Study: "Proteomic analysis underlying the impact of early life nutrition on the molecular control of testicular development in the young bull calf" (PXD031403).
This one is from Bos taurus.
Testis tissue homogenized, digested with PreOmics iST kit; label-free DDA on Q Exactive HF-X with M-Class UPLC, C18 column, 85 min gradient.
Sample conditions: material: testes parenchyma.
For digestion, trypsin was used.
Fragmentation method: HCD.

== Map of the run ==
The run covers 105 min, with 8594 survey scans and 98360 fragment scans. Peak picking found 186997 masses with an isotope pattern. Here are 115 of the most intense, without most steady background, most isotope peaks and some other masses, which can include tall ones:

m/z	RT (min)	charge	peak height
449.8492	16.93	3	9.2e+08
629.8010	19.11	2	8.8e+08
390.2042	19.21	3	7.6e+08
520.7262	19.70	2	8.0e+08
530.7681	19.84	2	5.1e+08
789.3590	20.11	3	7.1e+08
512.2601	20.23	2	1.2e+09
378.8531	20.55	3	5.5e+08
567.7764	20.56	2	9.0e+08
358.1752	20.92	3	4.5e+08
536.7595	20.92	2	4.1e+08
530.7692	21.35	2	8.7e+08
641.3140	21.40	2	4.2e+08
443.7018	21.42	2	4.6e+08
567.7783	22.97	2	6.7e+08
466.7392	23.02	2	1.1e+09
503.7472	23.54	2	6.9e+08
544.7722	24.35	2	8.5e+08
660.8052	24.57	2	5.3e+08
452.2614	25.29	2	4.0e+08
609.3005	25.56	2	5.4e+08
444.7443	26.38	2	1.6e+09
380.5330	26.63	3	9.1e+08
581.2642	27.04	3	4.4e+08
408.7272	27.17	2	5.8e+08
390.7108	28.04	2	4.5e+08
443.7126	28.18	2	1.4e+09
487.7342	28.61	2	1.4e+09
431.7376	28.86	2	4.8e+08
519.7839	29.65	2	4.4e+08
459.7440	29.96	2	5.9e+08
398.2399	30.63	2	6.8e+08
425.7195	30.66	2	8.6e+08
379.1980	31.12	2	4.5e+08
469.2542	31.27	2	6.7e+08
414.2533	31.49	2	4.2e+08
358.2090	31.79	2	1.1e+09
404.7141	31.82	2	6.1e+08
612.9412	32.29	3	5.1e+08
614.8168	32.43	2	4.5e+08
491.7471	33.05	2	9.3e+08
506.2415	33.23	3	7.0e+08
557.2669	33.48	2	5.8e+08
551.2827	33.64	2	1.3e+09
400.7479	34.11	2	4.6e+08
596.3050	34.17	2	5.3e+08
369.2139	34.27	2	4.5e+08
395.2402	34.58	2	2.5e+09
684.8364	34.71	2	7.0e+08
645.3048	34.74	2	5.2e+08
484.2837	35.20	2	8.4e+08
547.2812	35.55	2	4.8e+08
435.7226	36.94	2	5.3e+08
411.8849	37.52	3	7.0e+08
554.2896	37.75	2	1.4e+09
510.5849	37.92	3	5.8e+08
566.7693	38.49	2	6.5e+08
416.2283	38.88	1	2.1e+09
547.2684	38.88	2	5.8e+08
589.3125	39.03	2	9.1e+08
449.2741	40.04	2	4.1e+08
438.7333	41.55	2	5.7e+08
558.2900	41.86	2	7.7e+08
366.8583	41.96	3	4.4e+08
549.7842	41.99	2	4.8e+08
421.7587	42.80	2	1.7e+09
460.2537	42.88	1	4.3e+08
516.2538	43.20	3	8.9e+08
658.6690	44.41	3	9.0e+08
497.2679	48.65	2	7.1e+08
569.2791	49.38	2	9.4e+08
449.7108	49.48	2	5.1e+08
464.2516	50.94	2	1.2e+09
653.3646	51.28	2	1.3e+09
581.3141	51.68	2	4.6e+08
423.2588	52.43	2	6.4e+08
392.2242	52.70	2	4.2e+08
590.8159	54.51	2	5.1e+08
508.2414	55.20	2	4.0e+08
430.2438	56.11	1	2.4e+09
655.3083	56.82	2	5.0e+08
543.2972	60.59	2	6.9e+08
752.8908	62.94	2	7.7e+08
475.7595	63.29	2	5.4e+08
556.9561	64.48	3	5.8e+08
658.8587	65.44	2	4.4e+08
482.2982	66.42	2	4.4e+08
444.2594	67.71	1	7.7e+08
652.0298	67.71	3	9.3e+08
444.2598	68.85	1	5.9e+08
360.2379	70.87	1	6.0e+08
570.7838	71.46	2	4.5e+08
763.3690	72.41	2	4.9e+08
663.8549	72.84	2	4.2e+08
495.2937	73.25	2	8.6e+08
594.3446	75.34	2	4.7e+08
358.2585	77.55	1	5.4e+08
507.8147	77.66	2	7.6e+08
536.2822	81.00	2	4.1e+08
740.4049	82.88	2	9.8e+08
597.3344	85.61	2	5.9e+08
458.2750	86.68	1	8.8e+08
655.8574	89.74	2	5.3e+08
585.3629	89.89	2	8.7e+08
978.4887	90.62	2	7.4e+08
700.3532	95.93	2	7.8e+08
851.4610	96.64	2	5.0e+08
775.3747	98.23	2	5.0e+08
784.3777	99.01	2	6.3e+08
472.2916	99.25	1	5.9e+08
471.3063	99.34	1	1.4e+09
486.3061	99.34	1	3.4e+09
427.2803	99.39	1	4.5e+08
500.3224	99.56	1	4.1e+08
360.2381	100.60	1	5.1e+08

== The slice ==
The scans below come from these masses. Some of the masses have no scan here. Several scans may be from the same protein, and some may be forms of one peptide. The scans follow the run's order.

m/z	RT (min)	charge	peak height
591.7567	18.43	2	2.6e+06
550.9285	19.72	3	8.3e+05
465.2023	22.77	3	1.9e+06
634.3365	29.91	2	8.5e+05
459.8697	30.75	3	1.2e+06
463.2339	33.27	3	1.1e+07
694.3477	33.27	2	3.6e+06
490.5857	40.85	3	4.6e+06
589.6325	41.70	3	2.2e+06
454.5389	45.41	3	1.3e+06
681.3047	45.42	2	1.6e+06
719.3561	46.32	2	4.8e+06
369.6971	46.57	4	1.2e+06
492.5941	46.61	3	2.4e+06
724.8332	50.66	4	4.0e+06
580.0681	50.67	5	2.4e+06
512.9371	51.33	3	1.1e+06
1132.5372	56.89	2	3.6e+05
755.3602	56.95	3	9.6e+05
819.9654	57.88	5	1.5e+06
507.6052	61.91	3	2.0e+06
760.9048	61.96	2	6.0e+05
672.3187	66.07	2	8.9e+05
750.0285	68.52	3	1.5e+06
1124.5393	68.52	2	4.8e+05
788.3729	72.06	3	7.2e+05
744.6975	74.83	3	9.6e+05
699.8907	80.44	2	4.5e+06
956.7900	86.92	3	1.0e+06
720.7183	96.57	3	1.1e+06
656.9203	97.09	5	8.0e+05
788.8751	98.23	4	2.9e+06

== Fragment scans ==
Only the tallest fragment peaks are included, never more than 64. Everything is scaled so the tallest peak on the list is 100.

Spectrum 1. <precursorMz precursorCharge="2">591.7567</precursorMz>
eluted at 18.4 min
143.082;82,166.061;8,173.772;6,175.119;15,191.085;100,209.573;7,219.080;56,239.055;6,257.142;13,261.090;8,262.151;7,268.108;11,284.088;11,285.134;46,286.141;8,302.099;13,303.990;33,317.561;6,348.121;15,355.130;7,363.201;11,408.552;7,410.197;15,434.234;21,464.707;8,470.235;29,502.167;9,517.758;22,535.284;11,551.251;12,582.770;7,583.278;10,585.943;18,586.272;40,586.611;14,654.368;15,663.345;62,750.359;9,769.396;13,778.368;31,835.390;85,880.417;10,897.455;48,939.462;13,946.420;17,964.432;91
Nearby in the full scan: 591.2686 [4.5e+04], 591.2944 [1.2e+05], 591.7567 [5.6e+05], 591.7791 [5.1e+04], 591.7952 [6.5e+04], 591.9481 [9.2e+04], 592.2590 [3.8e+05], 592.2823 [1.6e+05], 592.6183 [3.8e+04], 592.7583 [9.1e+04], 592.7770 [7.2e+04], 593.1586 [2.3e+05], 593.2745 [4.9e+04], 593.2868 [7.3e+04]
Peak identities: y1 at 175.119 | a2 at 191.085 | b2 at 219.080 | int ME at 261.090 | y2 at 262.151 | int EGD-H2O at 284.088 | int EGD at 302.099 | b3 at 348.121 | y3 at 363.201 | y4 at 434.234 | y5 at 535.284 | y7 at 663.345 | y8 at 778.368 | y9 at 835.390 | y10-H2O at 946.420 | y10 at 964.432
Candidate sequences:
- SMEGDAGTATSR (prob. 0.99)

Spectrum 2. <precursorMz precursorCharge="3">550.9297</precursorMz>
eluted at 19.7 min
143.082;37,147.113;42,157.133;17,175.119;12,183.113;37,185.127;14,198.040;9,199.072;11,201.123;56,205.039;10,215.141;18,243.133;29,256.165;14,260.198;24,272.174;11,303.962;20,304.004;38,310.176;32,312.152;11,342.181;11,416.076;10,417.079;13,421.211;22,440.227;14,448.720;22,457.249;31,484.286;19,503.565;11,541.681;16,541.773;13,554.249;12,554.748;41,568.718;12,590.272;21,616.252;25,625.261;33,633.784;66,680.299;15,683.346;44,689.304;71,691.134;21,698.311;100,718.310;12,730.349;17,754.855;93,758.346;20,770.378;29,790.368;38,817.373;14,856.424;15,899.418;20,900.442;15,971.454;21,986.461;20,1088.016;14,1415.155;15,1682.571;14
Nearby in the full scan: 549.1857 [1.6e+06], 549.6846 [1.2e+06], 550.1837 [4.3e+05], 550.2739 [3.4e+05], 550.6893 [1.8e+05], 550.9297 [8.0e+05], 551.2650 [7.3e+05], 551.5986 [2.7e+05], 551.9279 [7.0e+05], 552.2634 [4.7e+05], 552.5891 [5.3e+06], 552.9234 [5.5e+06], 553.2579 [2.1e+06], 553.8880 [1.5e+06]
Peak identities: b2 at 143.082 | y1 at 147.113 | int AI-CO at 157.133 | int AI at 185.127 | int IE-CO at 215.141 | int IE at 243.133 | b3 at 256.165 | y2 at 260.198 | y4 at 484.286 | y9(2+) at 554.748 | y10(2+) at 590.272 | y11(2+) at 633.784 | y12-H2O(2+) at 689.304 | y12(2+) at 698.311 | y13(2+) at 754.855 | y14(2+) at 790.368 | y7 at 856.424 | y8 at 971.454
Candidate sequences:
- AAIESAHDDQESHIK (prob. 0.99)
Further peaks fit a co-eluting peptide: ISESPEPGQR [z=2] - y1 at 175.119 | b2 at 201.123 | y4 at 457.249 | y6 at 683.346 | y7 at 770.378 | y8 at 899.418 | y9 at 986.461

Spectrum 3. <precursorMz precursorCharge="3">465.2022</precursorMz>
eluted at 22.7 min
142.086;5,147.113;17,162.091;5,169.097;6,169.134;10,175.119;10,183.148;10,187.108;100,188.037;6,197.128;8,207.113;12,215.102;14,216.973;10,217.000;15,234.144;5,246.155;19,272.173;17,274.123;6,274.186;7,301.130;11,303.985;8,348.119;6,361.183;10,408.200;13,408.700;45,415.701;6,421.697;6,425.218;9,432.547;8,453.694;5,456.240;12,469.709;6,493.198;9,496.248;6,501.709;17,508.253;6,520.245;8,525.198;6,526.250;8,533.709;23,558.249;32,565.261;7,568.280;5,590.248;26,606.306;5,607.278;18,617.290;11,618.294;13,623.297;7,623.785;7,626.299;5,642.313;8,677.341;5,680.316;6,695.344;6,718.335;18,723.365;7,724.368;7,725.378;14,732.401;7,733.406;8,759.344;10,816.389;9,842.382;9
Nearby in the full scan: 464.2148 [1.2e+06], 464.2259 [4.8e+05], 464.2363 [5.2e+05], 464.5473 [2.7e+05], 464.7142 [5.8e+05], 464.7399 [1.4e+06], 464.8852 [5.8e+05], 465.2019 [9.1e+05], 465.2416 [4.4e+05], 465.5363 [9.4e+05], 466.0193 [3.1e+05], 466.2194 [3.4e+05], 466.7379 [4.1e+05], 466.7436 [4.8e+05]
Peak identities: y1 at 147.113 | a2 at 187.108 | b2 at 215.102 | int AEM(ox) at 348.119 | y8-CH4SO(2+) at 421.697 | y8(2+) at 453.694 | y9-CH4SO(2+) at 501.709 | y9-NH3(2+) at 525.198 | y9(2+) at 533.709 | y10-CH4SO(2+) at 558.249 | y5 at 565.261 | y10(2+) at 590.248 | y7-CH4SO at 695.344 | y7 at 759.344 | y8-CH4SO at 842.382
Candidate sequences:
- DVLC(cam)M(ox)GHAEM(ox)AK (prob. 0.99)

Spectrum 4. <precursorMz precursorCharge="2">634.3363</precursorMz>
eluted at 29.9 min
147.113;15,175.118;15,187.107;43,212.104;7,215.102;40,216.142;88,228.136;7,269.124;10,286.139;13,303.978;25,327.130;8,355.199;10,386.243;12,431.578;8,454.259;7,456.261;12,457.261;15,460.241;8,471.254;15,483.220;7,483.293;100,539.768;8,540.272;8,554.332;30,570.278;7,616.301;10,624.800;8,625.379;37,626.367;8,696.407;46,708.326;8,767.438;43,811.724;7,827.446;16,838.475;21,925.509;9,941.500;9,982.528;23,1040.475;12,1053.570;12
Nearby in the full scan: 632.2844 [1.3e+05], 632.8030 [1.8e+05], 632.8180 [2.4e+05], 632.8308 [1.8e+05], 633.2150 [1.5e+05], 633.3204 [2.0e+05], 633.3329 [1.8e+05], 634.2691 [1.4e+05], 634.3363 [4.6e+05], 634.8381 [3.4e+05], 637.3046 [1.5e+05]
Peak identities: y1 at 147.113 | a2 at 187.107 | b2 at 215.102 | int VAG at 228.136 | b3 at 286.139 | y4 at 386.243 | y11-H2O(2+) at 454.259 | b6-H2O at 483.220 | y5 at 483.293 | y6 at 554.332 | y7 at 625.379 | y8 at 696.407 | y9 at 767.438 | y10 at 838.475 | y11 at 925.509 | y12 at 982.528 | y13 at 1053.570
Candidate sequences:
- DVAGSAAAAAPPAAK (prob. 0.99)

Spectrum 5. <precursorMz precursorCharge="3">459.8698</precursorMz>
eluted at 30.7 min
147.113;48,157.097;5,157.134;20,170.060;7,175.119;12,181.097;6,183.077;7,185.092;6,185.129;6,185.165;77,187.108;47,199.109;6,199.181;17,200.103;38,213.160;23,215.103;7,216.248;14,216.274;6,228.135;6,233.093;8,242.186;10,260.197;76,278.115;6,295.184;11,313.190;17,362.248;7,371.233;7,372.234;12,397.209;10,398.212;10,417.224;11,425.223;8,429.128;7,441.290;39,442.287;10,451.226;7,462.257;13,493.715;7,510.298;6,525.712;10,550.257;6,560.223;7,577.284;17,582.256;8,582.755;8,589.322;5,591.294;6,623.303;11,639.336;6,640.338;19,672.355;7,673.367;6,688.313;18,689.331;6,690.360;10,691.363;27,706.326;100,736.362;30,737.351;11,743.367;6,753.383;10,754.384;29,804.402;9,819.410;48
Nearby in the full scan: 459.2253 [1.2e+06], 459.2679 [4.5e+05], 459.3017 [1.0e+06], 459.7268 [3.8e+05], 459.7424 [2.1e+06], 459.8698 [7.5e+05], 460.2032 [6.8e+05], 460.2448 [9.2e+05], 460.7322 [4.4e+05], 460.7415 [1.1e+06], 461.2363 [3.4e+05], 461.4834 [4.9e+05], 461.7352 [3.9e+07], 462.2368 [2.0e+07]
Against scan 3, the neutral mass is about 16.00 Da lighter. Shared peaks include scan 3's b2 and y1. Shifted by that mass, divided by the ion's charge: that scan's y9(2+) to 525.712, y10(2+) to 582.256.
Peak identities: y1 at 147.113 | a2 at 187.108 | b2 at 215.103 | y9-CH4SO(2+) at 493.715 | y9(2+) at 525.712 | y10-CH4SO(2+) at 550.257 | y10(2+) at 582.256 | y10(2+)+i at 582.755
Candidate sequences:
- DVLC(cam)M(ox)GHAEMAK (prob. 0.55)
- DVLC(cam)MGHAEM(ox)AK (prob. 0.30)
The doubt is over which residue is modified.
Further peaks fit a co-eluting peptide: VLEDSDLK [z=2] - b2 at 213.160 | y2 at 260.197 | y4 at 462.257 | y5 at 577.284 | y6 at 706.326 | y7 at 819.410

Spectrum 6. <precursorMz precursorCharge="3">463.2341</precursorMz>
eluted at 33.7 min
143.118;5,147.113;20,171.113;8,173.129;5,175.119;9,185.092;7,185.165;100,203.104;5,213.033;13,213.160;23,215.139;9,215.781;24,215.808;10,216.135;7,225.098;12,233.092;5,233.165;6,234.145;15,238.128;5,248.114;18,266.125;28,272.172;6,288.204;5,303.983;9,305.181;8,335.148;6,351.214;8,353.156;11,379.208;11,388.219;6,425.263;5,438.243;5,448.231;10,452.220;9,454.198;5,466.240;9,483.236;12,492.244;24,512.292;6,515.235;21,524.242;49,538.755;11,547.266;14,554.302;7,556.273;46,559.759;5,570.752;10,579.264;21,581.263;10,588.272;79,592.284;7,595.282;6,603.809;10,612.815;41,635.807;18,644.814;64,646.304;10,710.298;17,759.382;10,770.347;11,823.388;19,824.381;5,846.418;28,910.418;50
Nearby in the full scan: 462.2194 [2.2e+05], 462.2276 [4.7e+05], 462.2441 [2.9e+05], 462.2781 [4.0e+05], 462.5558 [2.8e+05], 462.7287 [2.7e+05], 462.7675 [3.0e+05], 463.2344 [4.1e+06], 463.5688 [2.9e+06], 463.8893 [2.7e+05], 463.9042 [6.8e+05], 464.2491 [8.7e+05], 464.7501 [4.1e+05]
Peak identities: int LG-CO at 143.118 | y1 at 147.113 | int LG at 171.113 | a2 at 185.165 | b2 at 213.160 | y2-H2O at 216.135 | int HS at 225.098 | y2 at 234.145 | int GAH at 266.125 | y3 at 305.181 | int GAHS at 353.156 | int LGAH at 379.208 | y4-CH4SO at 388.219 | y4 at 452.220 | y9-CH4SO(2+) at 492.244 | y9-H2O(2+) at 515.235 | y9(2+) at 524.242 | y11-CH4SO(2+) at 556.273 | y10(2+) at 559.759 | y11-H2O(2+) at 579.264 | y5 at 581.263 | y11(2+) at 588.272 | y12-CH4SO(2+) at 612.815 | y12-H2O(2+) at 635.807 | y12(2+) at 644.814 | y6-CH4SO at 646.304 | y6 at 710.298 | y7 at 823.388 | y8-CH4SO at 846.418 | y8 at 910.418
Candidate sequences:
- VLGAHSLEEM(ox)ASK (prob. 0.99)

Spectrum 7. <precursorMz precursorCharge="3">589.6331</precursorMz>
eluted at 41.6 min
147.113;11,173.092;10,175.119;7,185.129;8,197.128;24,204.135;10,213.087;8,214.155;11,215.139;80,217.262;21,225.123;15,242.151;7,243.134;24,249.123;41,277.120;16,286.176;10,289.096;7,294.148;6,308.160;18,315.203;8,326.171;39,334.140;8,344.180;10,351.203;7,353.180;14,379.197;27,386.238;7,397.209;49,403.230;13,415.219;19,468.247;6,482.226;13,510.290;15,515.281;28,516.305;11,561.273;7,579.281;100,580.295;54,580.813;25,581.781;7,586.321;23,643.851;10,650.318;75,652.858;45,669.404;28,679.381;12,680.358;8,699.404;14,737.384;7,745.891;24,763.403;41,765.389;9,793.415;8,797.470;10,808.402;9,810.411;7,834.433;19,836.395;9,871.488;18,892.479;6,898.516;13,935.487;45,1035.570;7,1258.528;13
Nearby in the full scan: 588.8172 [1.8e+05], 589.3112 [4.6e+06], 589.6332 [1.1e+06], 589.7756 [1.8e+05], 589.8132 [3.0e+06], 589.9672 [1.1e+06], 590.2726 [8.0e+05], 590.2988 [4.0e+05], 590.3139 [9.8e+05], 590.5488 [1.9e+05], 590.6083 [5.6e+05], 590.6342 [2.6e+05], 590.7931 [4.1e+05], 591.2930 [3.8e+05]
Peak identities: y1 at 175.119 | a2 at 249.123 | b2 at 277.120 | b3 at 334.140 | y12-H2O(2+) at 643.851 | y12(2+) at 652.858 | y6 at 669.404 | y14-NH3(2+) at 737.384 | y14(2+) at 745.891 | y7 at 797.470 | y15(2+) at 810.411 | y8 at 898.516 | y9 at 1035.570
Candidate sequences:
- FEGEPATHTQPGVQLR (prob. 0.99)
Further peaks fit a co-eluting peptide: EITALAPSTM(ox)K [z=2] - y1 at 147.113 | b2 at 243.134 | y2 at 294.148 | b3 at 344.180 | b4 at 415.219 | y4 at 482.226 | y5 at 579.281 | y6 at 650.318 | y7 at 763.403 | y9 at 935.487

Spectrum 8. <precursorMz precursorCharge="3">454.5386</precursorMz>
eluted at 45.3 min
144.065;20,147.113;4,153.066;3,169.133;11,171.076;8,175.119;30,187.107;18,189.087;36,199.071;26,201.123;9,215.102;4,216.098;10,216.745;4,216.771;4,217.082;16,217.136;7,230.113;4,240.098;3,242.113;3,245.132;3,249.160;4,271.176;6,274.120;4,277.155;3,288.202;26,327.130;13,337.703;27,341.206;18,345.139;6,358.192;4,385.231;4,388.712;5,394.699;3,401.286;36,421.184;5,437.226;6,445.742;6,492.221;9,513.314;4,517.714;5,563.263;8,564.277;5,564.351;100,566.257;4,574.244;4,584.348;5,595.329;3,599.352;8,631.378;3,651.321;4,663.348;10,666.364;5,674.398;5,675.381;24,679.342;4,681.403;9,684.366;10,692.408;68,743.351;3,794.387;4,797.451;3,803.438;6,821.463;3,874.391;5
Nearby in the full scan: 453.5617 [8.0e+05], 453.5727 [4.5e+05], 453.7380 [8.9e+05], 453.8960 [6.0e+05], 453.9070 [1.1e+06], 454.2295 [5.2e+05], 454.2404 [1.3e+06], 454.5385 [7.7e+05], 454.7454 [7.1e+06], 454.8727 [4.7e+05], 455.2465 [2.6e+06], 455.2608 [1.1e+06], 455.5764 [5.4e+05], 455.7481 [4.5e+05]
Against scan 3, the neutral mass is about 31.99 Da lighter. The peaks in common include that scan's b2 and y1. Shifted by that mass, divided by the ion's charge: scan 3's y9(2+) to 517.714.
Peak identities: y1 at 147.113 | a2 at 187.107 | y2-NH3 at 201.123 | b2 at 215.102 | y9(2+) at 517.714 | y7 at 743.351 | y8 at 874.391
Candidate sequences:
- DVLC(cam)MGHAEMAK (prob. 0.90)

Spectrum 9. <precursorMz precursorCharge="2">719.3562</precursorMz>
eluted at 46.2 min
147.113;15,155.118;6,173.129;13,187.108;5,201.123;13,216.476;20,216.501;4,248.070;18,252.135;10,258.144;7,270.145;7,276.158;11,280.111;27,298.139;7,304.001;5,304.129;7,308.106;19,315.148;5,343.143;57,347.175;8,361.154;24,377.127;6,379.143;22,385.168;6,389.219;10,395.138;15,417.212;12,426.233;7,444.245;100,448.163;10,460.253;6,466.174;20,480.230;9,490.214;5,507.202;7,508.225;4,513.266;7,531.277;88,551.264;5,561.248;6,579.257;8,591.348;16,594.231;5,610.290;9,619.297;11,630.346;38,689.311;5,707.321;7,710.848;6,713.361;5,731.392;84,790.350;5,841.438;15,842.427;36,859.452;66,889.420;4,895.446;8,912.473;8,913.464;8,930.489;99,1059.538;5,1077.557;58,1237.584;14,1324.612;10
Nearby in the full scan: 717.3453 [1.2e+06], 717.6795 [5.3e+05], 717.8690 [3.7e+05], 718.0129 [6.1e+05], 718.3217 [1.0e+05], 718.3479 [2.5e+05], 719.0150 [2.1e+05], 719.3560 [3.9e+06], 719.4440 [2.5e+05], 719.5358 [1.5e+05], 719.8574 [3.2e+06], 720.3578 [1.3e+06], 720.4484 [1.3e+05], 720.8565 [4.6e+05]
Peak identities: y1 at 147.113 | a2 at 173.129 | int VS at 187.108 | b2 at 201.123 | int SC(cam) at 248.070 | y2-H2O at 258.144 | y2 at 276.158 | int C(cam)F-CO at 280.111 | int PAE at 298.139 | int C(cam)F at 308.106 | b3-H2O at 343.143 | b3 at 361.154 | int SC(cam)F-H2O at 377.127 | int C(cam)FA at 379.143 | int SC(cam)F at 395.138 | y4-H2O at 426.233 | y4 at 444.245 | int SC(cam)FA at 466.174 | a4 at 480.230 | b4-H2O at 490.214 | int C(cam)FAQ at 507.202 | b4 at 508.225 | y5-H2O at 513.266 | y5 at 531.277 | a5 at 551.264 | b5-H2O at 561.248 | b5 at 579.257 | y11-H2O(2+) at 610.290 | y11(2+) at 619.297 | y6 at 630.346 | b6-H2O at 689.311 | b6 at 707.321 | p-NH3(2+) at 710.848 | y7 at 731.392 | b7-H2O at 790.350 | y8-H2O at 841.438 | y8-NH3 at 842.427 | y8 at 859.452 | b8-H2O at 889.420 | y9-H2O at 912.473 | y9-NH3 at 913.464 | y9 at 930.489 | y10-H2O at 1059.538 | y10 at 1077.557 | y11 at 1237.584 | y12 at 1324.612
Candidate sequences:
- LSC(cam)FAQTVSPAEK (prob. 0.99)

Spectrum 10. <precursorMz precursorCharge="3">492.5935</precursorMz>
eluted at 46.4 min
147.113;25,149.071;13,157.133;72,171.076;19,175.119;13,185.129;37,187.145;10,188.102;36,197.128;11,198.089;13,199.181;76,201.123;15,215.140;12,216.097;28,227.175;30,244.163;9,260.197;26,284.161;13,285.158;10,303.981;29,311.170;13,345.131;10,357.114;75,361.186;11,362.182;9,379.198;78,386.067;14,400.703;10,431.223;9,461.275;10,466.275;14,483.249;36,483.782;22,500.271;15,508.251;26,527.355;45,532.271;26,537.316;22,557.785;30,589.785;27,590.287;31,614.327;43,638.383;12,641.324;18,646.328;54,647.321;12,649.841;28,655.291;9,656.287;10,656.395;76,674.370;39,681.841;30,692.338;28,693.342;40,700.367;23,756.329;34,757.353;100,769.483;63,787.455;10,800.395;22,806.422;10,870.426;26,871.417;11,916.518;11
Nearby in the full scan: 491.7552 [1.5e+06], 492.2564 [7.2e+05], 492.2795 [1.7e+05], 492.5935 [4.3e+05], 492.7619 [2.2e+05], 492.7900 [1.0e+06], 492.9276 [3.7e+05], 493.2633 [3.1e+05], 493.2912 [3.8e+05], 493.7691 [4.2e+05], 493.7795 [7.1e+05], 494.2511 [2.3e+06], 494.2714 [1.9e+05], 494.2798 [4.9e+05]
Peak identities: y1 at 147.113 | a2 at 157.133 | b2 at 185.129 | y10(3+) at 431.223 | y3 at 466.275 | y8-CH4SO(2+) at 500.271 | y8(2+) at 532.271 | y4 at 537.316 | y9-CH4SO(2+) at 557.785 | y9(2+) at 589.785 | y9(2+)+i at 590.287 | y10-CH4SO(2+) at 614.327 | y10(2+) at 646.328 | y5 at 674.370 | y11(2+) at 681.841 | y6 at 787.455 | y7 at 916.518
Candidate sequences:
- LALDM(ox)EIHAYRK (prob. 0.99)

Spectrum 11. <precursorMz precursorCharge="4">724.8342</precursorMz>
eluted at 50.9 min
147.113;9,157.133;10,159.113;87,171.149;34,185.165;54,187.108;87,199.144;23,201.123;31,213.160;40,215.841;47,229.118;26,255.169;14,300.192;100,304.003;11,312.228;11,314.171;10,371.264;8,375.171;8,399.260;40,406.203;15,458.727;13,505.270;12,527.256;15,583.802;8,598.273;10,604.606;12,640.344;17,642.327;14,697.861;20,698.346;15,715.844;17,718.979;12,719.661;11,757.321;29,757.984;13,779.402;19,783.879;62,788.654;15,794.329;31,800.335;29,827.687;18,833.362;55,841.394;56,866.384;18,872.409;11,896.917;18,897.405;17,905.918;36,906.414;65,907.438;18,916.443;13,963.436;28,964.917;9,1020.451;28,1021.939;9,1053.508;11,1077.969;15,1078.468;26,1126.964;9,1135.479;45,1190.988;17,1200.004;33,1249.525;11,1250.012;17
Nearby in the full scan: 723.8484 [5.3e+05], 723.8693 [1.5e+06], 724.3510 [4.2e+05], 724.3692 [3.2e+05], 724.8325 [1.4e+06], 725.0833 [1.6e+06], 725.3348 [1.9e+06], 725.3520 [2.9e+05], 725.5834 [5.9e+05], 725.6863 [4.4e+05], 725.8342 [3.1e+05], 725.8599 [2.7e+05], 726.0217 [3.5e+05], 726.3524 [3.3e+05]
Peak identities: a2 at 159.113 | int VV-CO at 171.149 | int VI-CO at 185.165 | b2 at 187.108 | int VV at 199.144 | int VE-CO at 201.123 | int VI at 213.160 | int VE at 229.118 | b3 at 300.192 | int VIV at 312.228 | a4 at 371.264 | b4 at 399.260 | y4 at 406.203 | y8(2+) at 458.727 | y5 at 505.270 | y9(2+) at 527.256 | y10(2+) at 583.802 | y11(2+) at 640.344 | y6 at 642.327 | y12(2+) at 697.861 | y19(3+) at 718.979 | y20(3+) at 757.321 | y7 at 779.402 | y14(2+) at 783.879 | y21(3+) at 800.335 | y22(3+) at 833.362 | y15(2+) at 841.394 | y23(3+) at 866.384 | y16-H2O(2+) at 896.917 | y16-NH3(2+) at 897.405 | y16(2+) at 905.918 | y16(2+)+i at 906.414 | y8 at 916.443 | y17(2+) at 963.436 | y18(2+) at 1020.451 | y9 at 1053.508 | y19(2+) at 1077.969 | y19(2+)+i at 1078.468 | y20-NH3(2+) at 1126.964 | y20(2+) at 1135.479 | y21-H2O(2+) at 1190.988 | y21(2+) at 1200.004 | y22(2+) at 1249.525
Candidate sequences:
- SVIVVEDDNDEDGDDLLHHHHVSGSR (prob. 0.99)

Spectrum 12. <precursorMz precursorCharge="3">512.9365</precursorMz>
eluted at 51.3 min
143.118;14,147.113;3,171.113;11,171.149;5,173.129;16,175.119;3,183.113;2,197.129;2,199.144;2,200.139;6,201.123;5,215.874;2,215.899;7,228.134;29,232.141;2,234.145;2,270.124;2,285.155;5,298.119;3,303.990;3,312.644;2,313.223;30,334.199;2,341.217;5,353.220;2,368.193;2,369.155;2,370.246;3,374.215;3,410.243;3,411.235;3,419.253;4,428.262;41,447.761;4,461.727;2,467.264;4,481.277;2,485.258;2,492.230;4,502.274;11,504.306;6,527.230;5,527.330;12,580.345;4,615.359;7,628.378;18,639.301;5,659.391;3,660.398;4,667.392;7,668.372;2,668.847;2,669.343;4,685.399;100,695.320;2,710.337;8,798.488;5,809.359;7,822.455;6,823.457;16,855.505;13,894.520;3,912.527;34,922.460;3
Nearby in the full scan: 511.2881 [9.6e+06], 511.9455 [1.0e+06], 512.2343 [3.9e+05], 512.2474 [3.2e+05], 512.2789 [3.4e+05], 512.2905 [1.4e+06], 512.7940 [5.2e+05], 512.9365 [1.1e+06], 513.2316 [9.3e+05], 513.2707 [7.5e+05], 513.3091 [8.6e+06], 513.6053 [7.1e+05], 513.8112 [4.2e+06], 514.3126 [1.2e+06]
Peak identities: y1 at 175.119 | b5(2+) at 312.644 | y3 at 374.215 | b8(2+) at 461.727 | y4 at 502.274 | b4 at 527.230 | y5 at 615.359 | b6 at 695.320 | b7 at 809.359
Candidate sequences:
- HEM(ox)LPANLIQAQR (prob. 0.90)

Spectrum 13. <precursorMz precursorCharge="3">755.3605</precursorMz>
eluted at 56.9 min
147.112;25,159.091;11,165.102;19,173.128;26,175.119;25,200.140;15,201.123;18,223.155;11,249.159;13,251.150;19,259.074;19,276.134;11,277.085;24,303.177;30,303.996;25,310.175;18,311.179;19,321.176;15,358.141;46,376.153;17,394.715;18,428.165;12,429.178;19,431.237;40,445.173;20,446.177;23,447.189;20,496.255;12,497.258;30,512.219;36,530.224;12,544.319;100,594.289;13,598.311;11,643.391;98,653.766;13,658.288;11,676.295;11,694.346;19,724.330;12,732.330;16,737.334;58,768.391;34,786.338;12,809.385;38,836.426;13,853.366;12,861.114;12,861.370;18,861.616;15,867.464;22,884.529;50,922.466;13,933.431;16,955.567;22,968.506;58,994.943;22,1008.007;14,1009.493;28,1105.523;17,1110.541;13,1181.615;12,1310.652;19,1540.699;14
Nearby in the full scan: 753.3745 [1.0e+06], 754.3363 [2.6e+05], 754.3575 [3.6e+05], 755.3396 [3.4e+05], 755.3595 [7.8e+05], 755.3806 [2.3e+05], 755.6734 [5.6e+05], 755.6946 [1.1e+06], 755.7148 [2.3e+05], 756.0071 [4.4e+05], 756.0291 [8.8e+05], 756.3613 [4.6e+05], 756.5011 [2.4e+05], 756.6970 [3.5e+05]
Peak identities: y1 at 175.119 | b2-H2O at 259.074 | b2 at 277.085 | y2 at 303.177 | b3-H2O at 358.141 | b3 at 376.153 | b4-H2O at 429.178 | y3 at 431.237 | b4 at 447.189 | b5-H2O at 530.224 | y4 at 544.319 | y5 at 643.391 | b6-H2O at 658.288 | b6 at 676.295 | b7-H2O at 786.338 | y7 at 884.529 | y8 at 955.567
Candidate sequences:
- EM(ox)VATQQEM(ox)NDAQLVLQQR (prob. 0.99)
Further peaks fit a co-eluting peptide: FQSSHHPSDMTSLDQYVER [z=3] - b2 at 276.134 | y7 at 922.466 | y8 at 1009.493 | y9 at 1110.541 | y13 at 1540.699

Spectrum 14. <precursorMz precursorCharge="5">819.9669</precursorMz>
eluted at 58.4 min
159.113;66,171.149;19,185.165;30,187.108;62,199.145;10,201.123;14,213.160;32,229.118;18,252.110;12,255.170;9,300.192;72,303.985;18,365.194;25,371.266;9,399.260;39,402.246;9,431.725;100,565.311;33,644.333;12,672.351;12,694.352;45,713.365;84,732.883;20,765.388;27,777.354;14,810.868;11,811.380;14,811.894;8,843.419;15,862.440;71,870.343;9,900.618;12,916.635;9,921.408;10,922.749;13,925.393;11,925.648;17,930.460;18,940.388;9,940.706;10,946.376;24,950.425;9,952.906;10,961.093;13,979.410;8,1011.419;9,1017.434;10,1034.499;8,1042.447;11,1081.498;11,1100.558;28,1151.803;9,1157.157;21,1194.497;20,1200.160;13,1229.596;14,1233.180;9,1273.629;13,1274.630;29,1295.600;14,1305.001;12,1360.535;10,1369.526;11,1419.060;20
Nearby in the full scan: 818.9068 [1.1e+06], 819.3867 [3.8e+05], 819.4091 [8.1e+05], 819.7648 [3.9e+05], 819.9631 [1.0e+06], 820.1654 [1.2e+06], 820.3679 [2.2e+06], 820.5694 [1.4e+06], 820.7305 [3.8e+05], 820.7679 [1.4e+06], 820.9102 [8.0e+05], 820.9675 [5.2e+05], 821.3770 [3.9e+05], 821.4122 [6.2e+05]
Peak identities: a2 at 159.113 | int VV-CO at 171.149 | int VI-CO at 185.165 | b2 at 187.108 | int VV at 199.145 | int VE-CO at 201.123 | int VI at 213.160 | int VE at 229.118 | b3 at 300.192 | a4 at 371.266 | b4 at 399.260 | y3 at 402.246 | y7(2+) at 431.725 | y4 at 565.311 | y5 at 694.352 | y6 at 765.388 | y7 at 862.440 | y18(2+) at 921.408 | y26(3+) at 922.749 | y27(3+) at 961.093 | y9 at 1034.499 | y29(3+) at 1042.447 | y32(3+) at 1157.157 | y33(3+) at 1200.160 | y34(3+) at 1233.180 | y12 at 1295.600
Candidate sequences:
- SVIVVEDDNDEDGDDLLHHHHGSHAGSSSGDPAEYNLR (prob. 0.90)

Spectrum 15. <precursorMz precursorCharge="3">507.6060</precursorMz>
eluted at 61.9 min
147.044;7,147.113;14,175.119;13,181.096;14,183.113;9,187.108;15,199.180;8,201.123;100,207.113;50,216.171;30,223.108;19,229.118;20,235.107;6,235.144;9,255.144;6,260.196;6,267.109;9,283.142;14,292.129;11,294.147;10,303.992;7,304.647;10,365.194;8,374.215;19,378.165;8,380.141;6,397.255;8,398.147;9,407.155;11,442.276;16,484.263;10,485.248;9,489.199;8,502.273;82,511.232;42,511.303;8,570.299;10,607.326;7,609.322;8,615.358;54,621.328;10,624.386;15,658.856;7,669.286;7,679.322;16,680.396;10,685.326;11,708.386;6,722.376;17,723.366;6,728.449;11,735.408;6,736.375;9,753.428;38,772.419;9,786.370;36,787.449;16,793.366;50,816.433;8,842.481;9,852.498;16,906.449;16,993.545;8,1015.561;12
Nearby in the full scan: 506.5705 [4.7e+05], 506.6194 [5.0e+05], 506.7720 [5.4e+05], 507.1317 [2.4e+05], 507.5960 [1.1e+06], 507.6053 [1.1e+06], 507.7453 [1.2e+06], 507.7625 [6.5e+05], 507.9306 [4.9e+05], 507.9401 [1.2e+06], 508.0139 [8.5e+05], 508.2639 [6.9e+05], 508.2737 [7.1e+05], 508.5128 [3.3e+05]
Relative to scan 12, the neutral mass is about 15.99 Da lighter. Recurring here: that scan's y1, y3, y4 and y5. Shifted by that mass, divided by the ion's charge: scan 12's b4 to 511.232, b5(2+) to 304.647, b6 to 679.322, b7 to 793.366.
Peak identities: y1 at 175.119 | b2 at 267.109 | int PAN at 283.142 | b5(2+) at 304.647 | y3 at 374.215 | b3-H2O at 380.141 | b3 at 398.147 | y4-H2O at 484.263 | y4-NH3 at 485.248 | y4 at 502.273 | b4 at 511.232 | y5 at 615.358 | b6 at 679.322 | y6 at 728.449 | b7 at 793.366 | y7 at 842.481 | b8 at 906.449 | y9-NH3 at 993.545
Candidate sequences:
- HEMLPANLIQAQR (prob. 0.99)

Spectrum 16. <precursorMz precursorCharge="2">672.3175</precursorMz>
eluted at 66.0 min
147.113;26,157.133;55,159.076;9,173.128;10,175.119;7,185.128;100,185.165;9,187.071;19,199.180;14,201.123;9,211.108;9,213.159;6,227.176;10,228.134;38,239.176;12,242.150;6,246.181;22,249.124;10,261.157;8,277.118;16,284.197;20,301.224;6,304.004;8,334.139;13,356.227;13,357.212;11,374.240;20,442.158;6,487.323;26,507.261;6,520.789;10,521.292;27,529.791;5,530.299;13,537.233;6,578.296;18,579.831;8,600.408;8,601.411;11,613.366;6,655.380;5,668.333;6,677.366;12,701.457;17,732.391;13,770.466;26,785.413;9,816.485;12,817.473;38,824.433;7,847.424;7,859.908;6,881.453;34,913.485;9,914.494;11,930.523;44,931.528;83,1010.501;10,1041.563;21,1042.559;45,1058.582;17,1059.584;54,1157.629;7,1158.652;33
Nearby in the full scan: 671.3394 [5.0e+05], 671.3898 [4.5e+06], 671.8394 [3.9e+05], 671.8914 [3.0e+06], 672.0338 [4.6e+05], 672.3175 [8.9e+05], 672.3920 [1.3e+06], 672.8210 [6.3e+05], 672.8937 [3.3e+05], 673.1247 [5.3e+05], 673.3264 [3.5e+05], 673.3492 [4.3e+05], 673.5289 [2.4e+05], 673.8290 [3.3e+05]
Peak identities: y1 at 147.113 | a2 at 159.076 | b2 at 187.071 | y2 at 261.157 | b3 at 334.139 | y4 at 507.261 | y5 at 578.296 | y6-CH4SO at 613.366 | y6 at 677.366 | y7 at 824.433 | y8 at 881.453 | y9 at 1010.501
Candidate sequences:
- GEFEGFVAM(ox)VNK (prob. 0.90)
Further peaks fit a co-eluting peptide: ALVQNDTLLQVK [z=2] - b2 at 185.128 | y2 at 246.181 | b3 at 284.197 | y3 at 374.240 | y4 at 487.323 | y5 at 600.408 | y6 at 701.457 | y7 at 816.485 | y8 at 930.523 | y9 at 1058.582

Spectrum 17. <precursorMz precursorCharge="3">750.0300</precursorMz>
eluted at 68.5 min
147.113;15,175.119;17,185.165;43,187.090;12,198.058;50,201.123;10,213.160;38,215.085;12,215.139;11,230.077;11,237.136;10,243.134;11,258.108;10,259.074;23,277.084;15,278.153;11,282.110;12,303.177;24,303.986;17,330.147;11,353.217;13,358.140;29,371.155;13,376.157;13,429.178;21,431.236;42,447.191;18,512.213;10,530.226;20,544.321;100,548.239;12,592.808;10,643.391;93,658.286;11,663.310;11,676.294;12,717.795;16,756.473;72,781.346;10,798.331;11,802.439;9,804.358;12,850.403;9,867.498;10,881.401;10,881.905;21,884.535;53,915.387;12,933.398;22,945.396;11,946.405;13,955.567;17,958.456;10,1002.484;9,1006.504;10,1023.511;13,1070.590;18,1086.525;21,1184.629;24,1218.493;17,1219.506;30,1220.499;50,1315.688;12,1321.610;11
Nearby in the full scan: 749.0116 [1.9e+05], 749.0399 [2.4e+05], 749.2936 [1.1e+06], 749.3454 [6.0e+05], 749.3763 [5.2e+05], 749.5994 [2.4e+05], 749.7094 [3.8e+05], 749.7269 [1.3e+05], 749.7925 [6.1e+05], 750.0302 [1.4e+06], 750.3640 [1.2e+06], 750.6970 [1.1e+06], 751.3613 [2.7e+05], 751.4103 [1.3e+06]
Compared with scan 13, the neutral mass is about 15.99 Da lighter. The peaks in common include that scan's b6, y1, y2, y3, y4, y5, y7 and y8.
Peak identities: y1 at 175.119 | int LV-CO at 185.165 | int LV at 213.160 | int ND at 230.077 | int QE at 258.108 | b2-H2O at 259.074 | b2 at 277.084 | y2 at 303.177 | b3-H2O at 358.140 | b3 at 376.157 | b4-H2O at 429.178 | y3 at 431.236 | b4 at 447.191 | b5-H2O at 530.226 | y4 at 544.321 | b5 at 548.239 | y5 at 643.391 | b6-H2O at 658.286 | b6 at 676.294 | y6 at 756.473 | b7 at 804.358 | y7-NH3 at 867.498 | y7 at 884.535 | b8-H2O at 915.387 | b8 at 933.398 | y8 at 955.567 | y9 at 1070.590 | y10 at 1184.629 | y11 at 1315.688
Candidate sequences:
- EM(ox)VATQQEMNDAQLVLQQR (prob. 0.99)

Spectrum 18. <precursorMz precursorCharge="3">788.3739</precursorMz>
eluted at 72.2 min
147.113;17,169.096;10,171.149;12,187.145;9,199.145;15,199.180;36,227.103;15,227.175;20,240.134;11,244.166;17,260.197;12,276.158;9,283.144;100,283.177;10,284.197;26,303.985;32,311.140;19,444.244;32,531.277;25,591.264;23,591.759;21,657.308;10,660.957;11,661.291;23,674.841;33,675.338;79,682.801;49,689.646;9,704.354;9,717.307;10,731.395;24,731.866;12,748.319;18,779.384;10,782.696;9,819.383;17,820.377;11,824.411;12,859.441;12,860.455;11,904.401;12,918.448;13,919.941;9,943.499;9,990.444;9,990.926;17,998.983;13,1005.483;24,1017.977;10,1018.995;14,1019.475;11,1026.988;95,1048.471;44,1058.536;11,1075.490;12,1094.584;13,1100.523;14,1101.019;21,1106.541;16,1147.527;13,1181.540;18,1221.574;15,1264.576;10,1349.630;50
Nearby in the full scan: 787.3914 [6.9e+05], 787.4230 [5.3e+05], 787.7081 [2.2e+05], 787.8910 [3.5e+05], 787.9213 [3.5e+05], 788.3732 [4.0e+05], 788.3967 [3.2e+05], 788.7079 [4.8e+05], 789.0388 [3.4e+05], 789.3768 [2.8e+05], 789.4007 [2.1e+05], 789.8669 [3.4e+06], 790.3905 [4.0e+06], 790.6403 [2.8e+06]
Relative to scan 9, the neutral mass is about 925.40 Da heavier. The peaks in common include that scan's y1, y2, y4, y5 and y7.
Peak identities: y1 at 147.113 | y2 at 276.158 | a2 at 283.144 | b2 at 311.140 | y4 at 444.244 | y5 at 531.277 | b12(2+) at 717.307 | y7 at 731.395 | p-NH3(3+) at 782.696 | y19-H2O(2+) at 1017.977 | y19(2+) at 1026.988 | y20(2+) at 1100.523 | y20(2+)+i at 1101.019
Candidate sequences:
- YFGGTEDRLSC(cam)FAQTVSPAEK (prob. 0.90)

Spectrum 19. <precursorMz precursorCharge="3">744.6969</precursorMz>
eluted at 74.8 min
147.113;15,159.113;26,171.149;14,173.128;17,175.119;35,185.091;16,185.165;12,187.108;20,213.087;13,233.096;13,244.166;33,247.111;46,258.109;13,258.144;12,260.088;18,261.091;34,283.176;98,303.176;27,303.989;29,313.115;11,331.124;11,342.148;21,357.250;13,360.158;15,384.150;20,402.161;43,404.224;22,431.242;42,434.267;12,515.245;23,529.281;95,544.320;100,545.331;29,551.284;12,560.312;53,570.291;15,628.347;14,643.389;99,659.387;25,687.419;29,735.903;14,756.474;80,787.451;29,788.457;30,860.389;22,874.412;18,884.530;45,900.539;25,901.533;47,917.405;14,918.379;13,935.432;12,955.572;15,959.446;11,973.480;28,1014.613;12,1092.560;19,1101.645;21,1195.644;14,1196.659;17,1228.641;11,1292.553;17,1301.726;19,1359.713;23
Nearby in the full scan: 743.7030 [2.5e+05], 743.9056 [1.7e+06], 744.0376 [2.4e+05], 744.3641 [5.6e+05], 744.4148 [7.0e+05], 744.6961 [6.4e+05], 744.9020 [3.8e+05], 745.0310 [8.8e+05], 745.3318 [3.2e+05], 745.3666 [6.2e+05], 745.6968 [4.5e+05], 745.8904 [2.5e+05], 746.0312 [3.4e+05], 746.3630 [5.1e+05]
Against scan 17, this peptide measures about 16.00 Da lighter. Recurring here: that scan's y1, y2, y3, y4, y5, y6, y7 and y8. Moved by the same mass: that scan's b2 to 261.091, b3 to 360.158, b8 to 917.405.
Peak identities: y1 at 175.119 | a2 at 233.096 | b2 at 261.091 | y2 at 303.176 | b3-H2O at 342.148 | b3 at 360.158 | y3 at 431.242 | y4 at 544.320 | y5 at 643.389 | y6 at 756.474 | y7 at 884.530 | b8 at 917.405 | y8 at 955.572
Candidate sequences:
- EMVATQQEMNDAQLVLQQR (prob. 0.99)

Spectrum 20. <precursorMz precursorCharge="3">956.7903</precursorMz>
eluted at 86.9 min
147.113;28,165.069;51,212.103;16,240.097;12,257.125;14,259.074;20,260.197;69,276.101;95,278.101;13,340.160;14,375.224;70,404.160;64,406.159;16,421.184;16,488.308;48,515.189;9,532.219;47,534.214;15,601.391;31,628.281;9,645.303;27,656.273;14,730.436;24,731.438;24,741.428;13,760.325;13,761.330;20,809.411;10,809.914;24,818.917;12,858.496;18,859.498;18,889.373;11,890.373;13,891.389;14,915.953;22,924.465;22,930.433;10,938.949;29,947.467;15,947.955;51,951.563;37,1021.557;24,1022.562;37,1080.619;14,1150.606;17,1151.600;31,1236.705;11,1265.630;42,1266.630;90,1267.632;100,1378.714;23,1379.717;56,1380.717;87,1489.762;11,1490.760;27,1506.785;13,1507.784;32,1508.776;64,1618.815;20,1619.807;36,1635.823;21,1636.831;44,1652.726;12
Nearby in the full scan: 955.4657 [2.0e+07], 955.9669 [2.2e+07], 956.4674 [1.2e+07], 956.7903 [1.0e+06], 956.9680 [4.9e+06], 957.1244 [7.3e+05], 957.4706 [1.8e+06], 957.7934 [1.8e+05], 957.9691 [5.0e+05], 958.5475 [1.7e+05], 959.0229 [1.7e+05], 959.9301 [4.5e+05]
Peak identities: y1 at 147.113 | y2 at 260.197 | y3 at 375.224 | y4 at 488.308 | y5 at 601.391 | y6 at 730.436 | y13-NH3(2+) at 809.411 | y7 at 858.496 | y7+i at 859.498 | y15-NH3(2+) at 938.949 | y15(2+) at 947.467 | y8 at 1021.557 | y9 at 1150.606 | y10 at 1265.630 | y11 at 1378.714 | y12 at 1506.785
Candidate sequences:
- EMAEMRARMQQQLDEYQELLDIK (prob. 0.99)

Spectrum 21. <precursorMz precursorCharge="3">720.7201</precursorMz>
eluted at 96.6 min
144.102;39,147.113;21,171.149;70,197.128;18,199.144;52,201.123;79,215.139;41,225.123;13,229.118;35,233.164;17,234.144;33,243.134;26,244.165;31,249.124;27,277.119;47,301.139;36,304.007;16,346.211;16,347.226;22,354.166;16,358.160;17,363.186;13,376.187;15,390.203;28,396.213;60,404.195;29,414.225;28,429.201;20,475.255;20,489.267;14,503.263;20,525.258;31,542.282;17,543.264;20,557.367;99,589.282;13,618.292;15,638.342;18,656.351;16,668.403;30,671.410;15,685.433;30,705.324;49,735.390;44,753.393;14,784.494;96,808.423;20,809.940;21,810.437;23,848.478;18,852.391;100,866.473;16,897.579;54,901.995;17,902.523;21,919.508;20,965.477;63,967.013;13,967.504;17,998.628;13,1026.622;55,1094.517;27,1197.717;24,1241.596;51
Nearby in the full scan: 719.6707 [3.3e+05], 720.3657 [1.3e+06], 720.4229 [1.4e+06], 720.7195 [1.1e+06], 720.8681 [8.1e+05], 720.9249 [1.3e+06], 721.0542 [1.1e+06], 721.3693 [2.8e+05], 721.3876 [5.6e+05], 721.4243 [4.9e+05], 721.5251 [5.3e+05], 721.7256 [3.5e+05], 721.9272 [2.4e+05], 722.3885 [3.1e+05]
Peak identities: y1 at 147.113 | a2 at 201.123 | b2 at 229.118 | b3 at 358.160 | y3 at 363.186 | b4 at 429.201 | b5 at 542.282 | y7 at 735.390 | y14(2+) at 753.393 | y15(2+) at 809.940 | y15(2+)+i at 810.437 | y8 at 848.478 | y16(2+) at 866.473 | y17(2+) at 901.995 | y9 at 919.508
Candidate sequences:
- DLEALLNSK(cam)EAALSTALSEK (prob. 0.65)
- another sequence or form (prob. 0.35)

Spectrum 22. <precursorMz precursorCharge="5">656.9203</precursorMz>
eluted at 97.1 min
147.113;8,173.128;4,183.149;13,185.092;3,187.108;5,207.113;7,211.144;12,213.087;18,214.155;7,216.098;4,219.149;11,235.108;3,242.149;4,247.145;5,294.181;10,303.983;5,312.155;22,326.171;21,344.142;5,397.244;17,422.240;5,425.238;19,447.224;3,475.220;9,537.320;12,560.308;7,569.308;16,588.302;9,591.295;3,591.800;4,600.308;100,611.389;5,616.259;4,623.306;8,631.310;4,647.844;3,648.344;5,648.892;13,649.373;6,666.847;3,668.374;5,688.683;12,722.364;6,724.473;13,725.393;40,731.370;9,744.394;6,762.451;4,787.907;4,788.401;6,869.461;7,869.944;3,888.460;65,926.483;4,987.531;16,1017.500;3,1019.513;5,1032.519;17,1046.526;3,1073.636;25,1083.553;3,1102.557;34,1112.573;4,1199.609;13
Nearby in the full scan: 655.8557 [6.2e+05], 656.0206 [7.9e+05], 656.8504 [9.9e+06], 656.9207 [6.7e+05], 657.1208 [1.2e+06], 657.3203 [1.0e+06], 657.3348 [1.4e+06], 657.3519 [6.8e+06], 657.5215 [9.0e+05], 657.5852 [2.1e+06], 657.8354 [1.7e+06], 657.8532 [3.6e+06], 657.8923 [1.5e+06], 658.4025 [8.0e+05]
Peak identities: y1 at 147.113 | a2 at 207.113 | b2 at 235.108 | b11(2+) at 616.259 | y12(2+) at 666.847 | y13-H2O(2+) at 722.364 | y13(2+) at 731.370 | y14(2+) at 787.907
Candidate sequences:
- AYAANSHQEQMLAQYIESFTQGSIEAHKK (prob. 0.90)
Further peaks fit a co-eluting peptide: LPDVYGVFQFK [z=2] - b2 at 211.144 | y2 at 294.181 | b3 at 326.171 | y3 at 422.240 | b4 at 425.238 | y4 at 569.308 | b5 at 588.302 | y5 at 668.374 | y6 at 725.393 | b7 at 744.394 | y7 at 888.460 | y8 at 987.531 | b9 at 1019.513 | y9 at 1102.557 | y10 at 1199.609

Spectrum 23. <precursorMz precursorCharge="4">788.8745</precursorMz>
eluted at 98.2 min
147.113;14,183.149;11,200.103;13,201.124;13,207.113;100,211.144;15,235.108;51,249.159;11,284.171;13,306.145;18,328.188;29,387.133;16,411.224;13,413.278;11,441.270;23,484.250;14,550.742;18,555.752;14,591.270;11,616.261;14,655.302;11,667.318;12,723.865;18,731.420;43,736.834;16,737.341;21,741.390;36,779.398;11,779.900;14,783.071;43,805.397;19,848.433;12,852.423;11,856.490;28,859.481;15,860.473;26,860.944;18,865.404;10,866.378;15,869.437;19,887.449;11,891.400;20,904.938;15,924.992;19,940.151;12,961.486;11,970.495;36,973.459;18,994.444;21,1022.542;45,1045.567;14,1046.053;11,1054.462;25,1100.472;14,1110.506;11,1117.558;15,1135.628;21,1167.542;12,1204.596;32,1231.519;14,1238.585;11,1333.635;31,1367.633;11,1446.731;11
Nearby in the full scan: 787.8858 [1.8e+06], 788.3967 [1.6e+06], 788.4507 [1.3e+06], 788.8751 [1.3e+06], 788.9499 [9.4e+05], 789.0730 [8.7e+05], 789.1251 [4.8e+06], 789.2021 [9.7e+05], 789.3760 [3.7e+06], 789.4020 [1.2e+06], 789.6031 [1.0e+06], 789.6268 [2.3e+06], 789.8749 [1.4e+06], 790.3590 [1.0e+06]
Compared with scan 22, this peptide measures about 128.10 Da lighter. Recurring here: that scan's b2, b11(2+) and y1. Moved by the same mass, divided by the ion's charge: that scan's y13(2+) to 667.318 (y12(2+) here), y14(2+) to 723.865 (y13(2+) here).
Peak identities: y1 at 147.113 | int AQ at 200.103 | int SI at 201.124 | a2 at 207.113 | b2 at 235.108 | y2 at 284.171 | b3 at 306.145 | y4 at 484.250 | b10(2+) at 550.742 | b11(2+) at 616.261 | y12(2+) at 667.318 | y13(2+) at 723.865 | y7 at 741.390 | y14(2+) at 805.397 | y8-NH3 at 852.423 | y8 at 869.437 | y16(2+) at 904.938 | y17(2+) at 961.486 | y9 at 970.495 | y26(3+) at 973.459 | b10 at 1100.472 | y10 at 1117.558 | y11 at 1204.596 | b11 at 1231.519 | y12 at 1333.635 | y13 at 1446.731
Candidate sequences:
- AYAANSHQEQMLAQYIESFTQGSIEAHK (prob. 0.99)
Further peaks fit a co-eluting peptide: LHDEEIQELQAQIQEQHVQIDMDVSKPDLTAALR [z=5] - b6 at 737.341 | y8 at 856.490 | b7 at 865.404 | b8 at 994.444

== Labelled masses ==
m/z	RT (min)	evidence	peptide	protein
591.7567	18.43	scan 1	SMEGDAGTATSR	CAVIN2
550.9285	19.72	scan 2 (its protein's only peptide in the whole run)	AAIESAHDDQESHIK	ZNF532 (rests on one peptide)
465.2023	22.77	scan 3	DVLC(cam)M(ox)GHAEM(ox)AK	PGD
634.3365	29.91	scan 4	DVAGSAAAAAPPAAK	JMY
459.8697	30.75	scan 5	DVLC(cam)M(ox)GHAEMAK (site uncertain)	PGD
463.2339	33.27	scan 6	VLGAHSLEEM(ox)ASK	PGD
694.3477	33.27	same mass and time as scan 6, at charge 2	VLGAHSLEEM(ox)ASK	PGD
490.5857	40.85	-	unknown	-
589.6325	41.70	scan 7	FEGEPATHTQPGVQLR	SEPTIN6
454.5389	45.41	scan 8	DVLC(cam)MGHAEMAK	PGD
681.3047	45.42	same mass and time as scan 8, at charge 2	DVLC(cam)MGHAEMAK	PGD
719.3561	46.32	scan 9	LSC(cam)FAQTVSPAEK	FSCN1
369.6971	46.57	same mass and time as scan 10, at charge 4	LALDM(ox)EIHAYRK	LMNA
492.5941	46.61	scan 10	LALDM(ox)EIHAYRK	LMNA
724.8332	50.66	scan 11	SVIVVEDDNDEDGDDLLHHHHVSGSR	a variant or close relative of LMNA
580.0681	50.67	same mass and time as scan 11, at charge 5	SVIVVEDDNDEDGDDLLHHHHVSGSR	a variant or close relative of LMNA
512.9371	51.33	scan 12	HEM(ox)LPANLIQAQR	PGD
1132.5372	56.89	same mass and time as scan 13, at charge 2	EM(ox)VATQQEM(ox)NDAQLVLQQR	NDUFB7
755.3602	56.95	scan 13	EM(ox)VATQQEM(ox)NDAQLVLQQR	NDUFB7
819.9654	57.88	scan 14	SVIVVEDDNDEDGDDLLHHHHGSHAGSSSGDPAEYNLR	LMNA
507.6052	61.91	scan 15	HEMLPANLIQAQR	PGD
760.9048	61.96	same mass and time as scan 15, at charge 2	HEMLPANLIQAQR	PGD
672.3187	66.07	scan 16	GEFEGFVAM(ox)VNK	DPP3
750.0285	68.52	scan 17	EM(ox)VATQQEMNDAQLVLQQR	NDUFB7
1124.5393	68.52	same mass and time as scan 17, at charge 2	EM(ox)VATQQEMNDAQLVLQQR	NDUFB7
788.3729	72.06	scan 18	YFGGTEDRLSC(cam)FAQTVSPAEK	FSCN1
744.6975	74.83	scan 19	EMVATQQEMNDAQLVLQQR	NDUFB7
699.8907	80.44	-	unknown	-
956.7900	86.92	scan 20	EMAEMRARMQQQLDEYQELLDIK	LMNA
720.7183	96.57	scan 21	DLEALLNSK(cam)EAALSTALSEK (uncertain)	LMNA, if the peptide is right
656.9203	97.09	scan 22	AYAANSHQEQMLAQYIESFTQGSIEAHKK	DPP3
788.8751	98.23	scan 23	AYAANSHQEQMLAQYIESFTQGSIEAHK	DPP3

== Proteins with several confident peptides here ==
- Scans 3, 5, 6, 8, 12 and 15: 3 peptides of 6-phosphogluconate dehydrogenase, decarboxylating (PGD, A0A3S5ZPM3). These scans cover residues 128-140, 283-294 and 511-523 of its 559 residues.
- Scans 9 and 18: 2 peptides of Fascin (FSCN1, Q3MHK9). These scans cover residues 111-131 of its 493 residues.
- Scans 10, 11, 14 and 20: 4 peptides of Prelamin-A/C (LMNA, A0AAA9SIS5) or of its close relatives. Scan 21 may belong here too.
- Scans 16, 22 and 23: 3 peptides of Dipeptidyl peptidase 3 (DPP3, A0AAA9T7D8). These scans cover residues 287-315 and 346-357 of its 750 residues.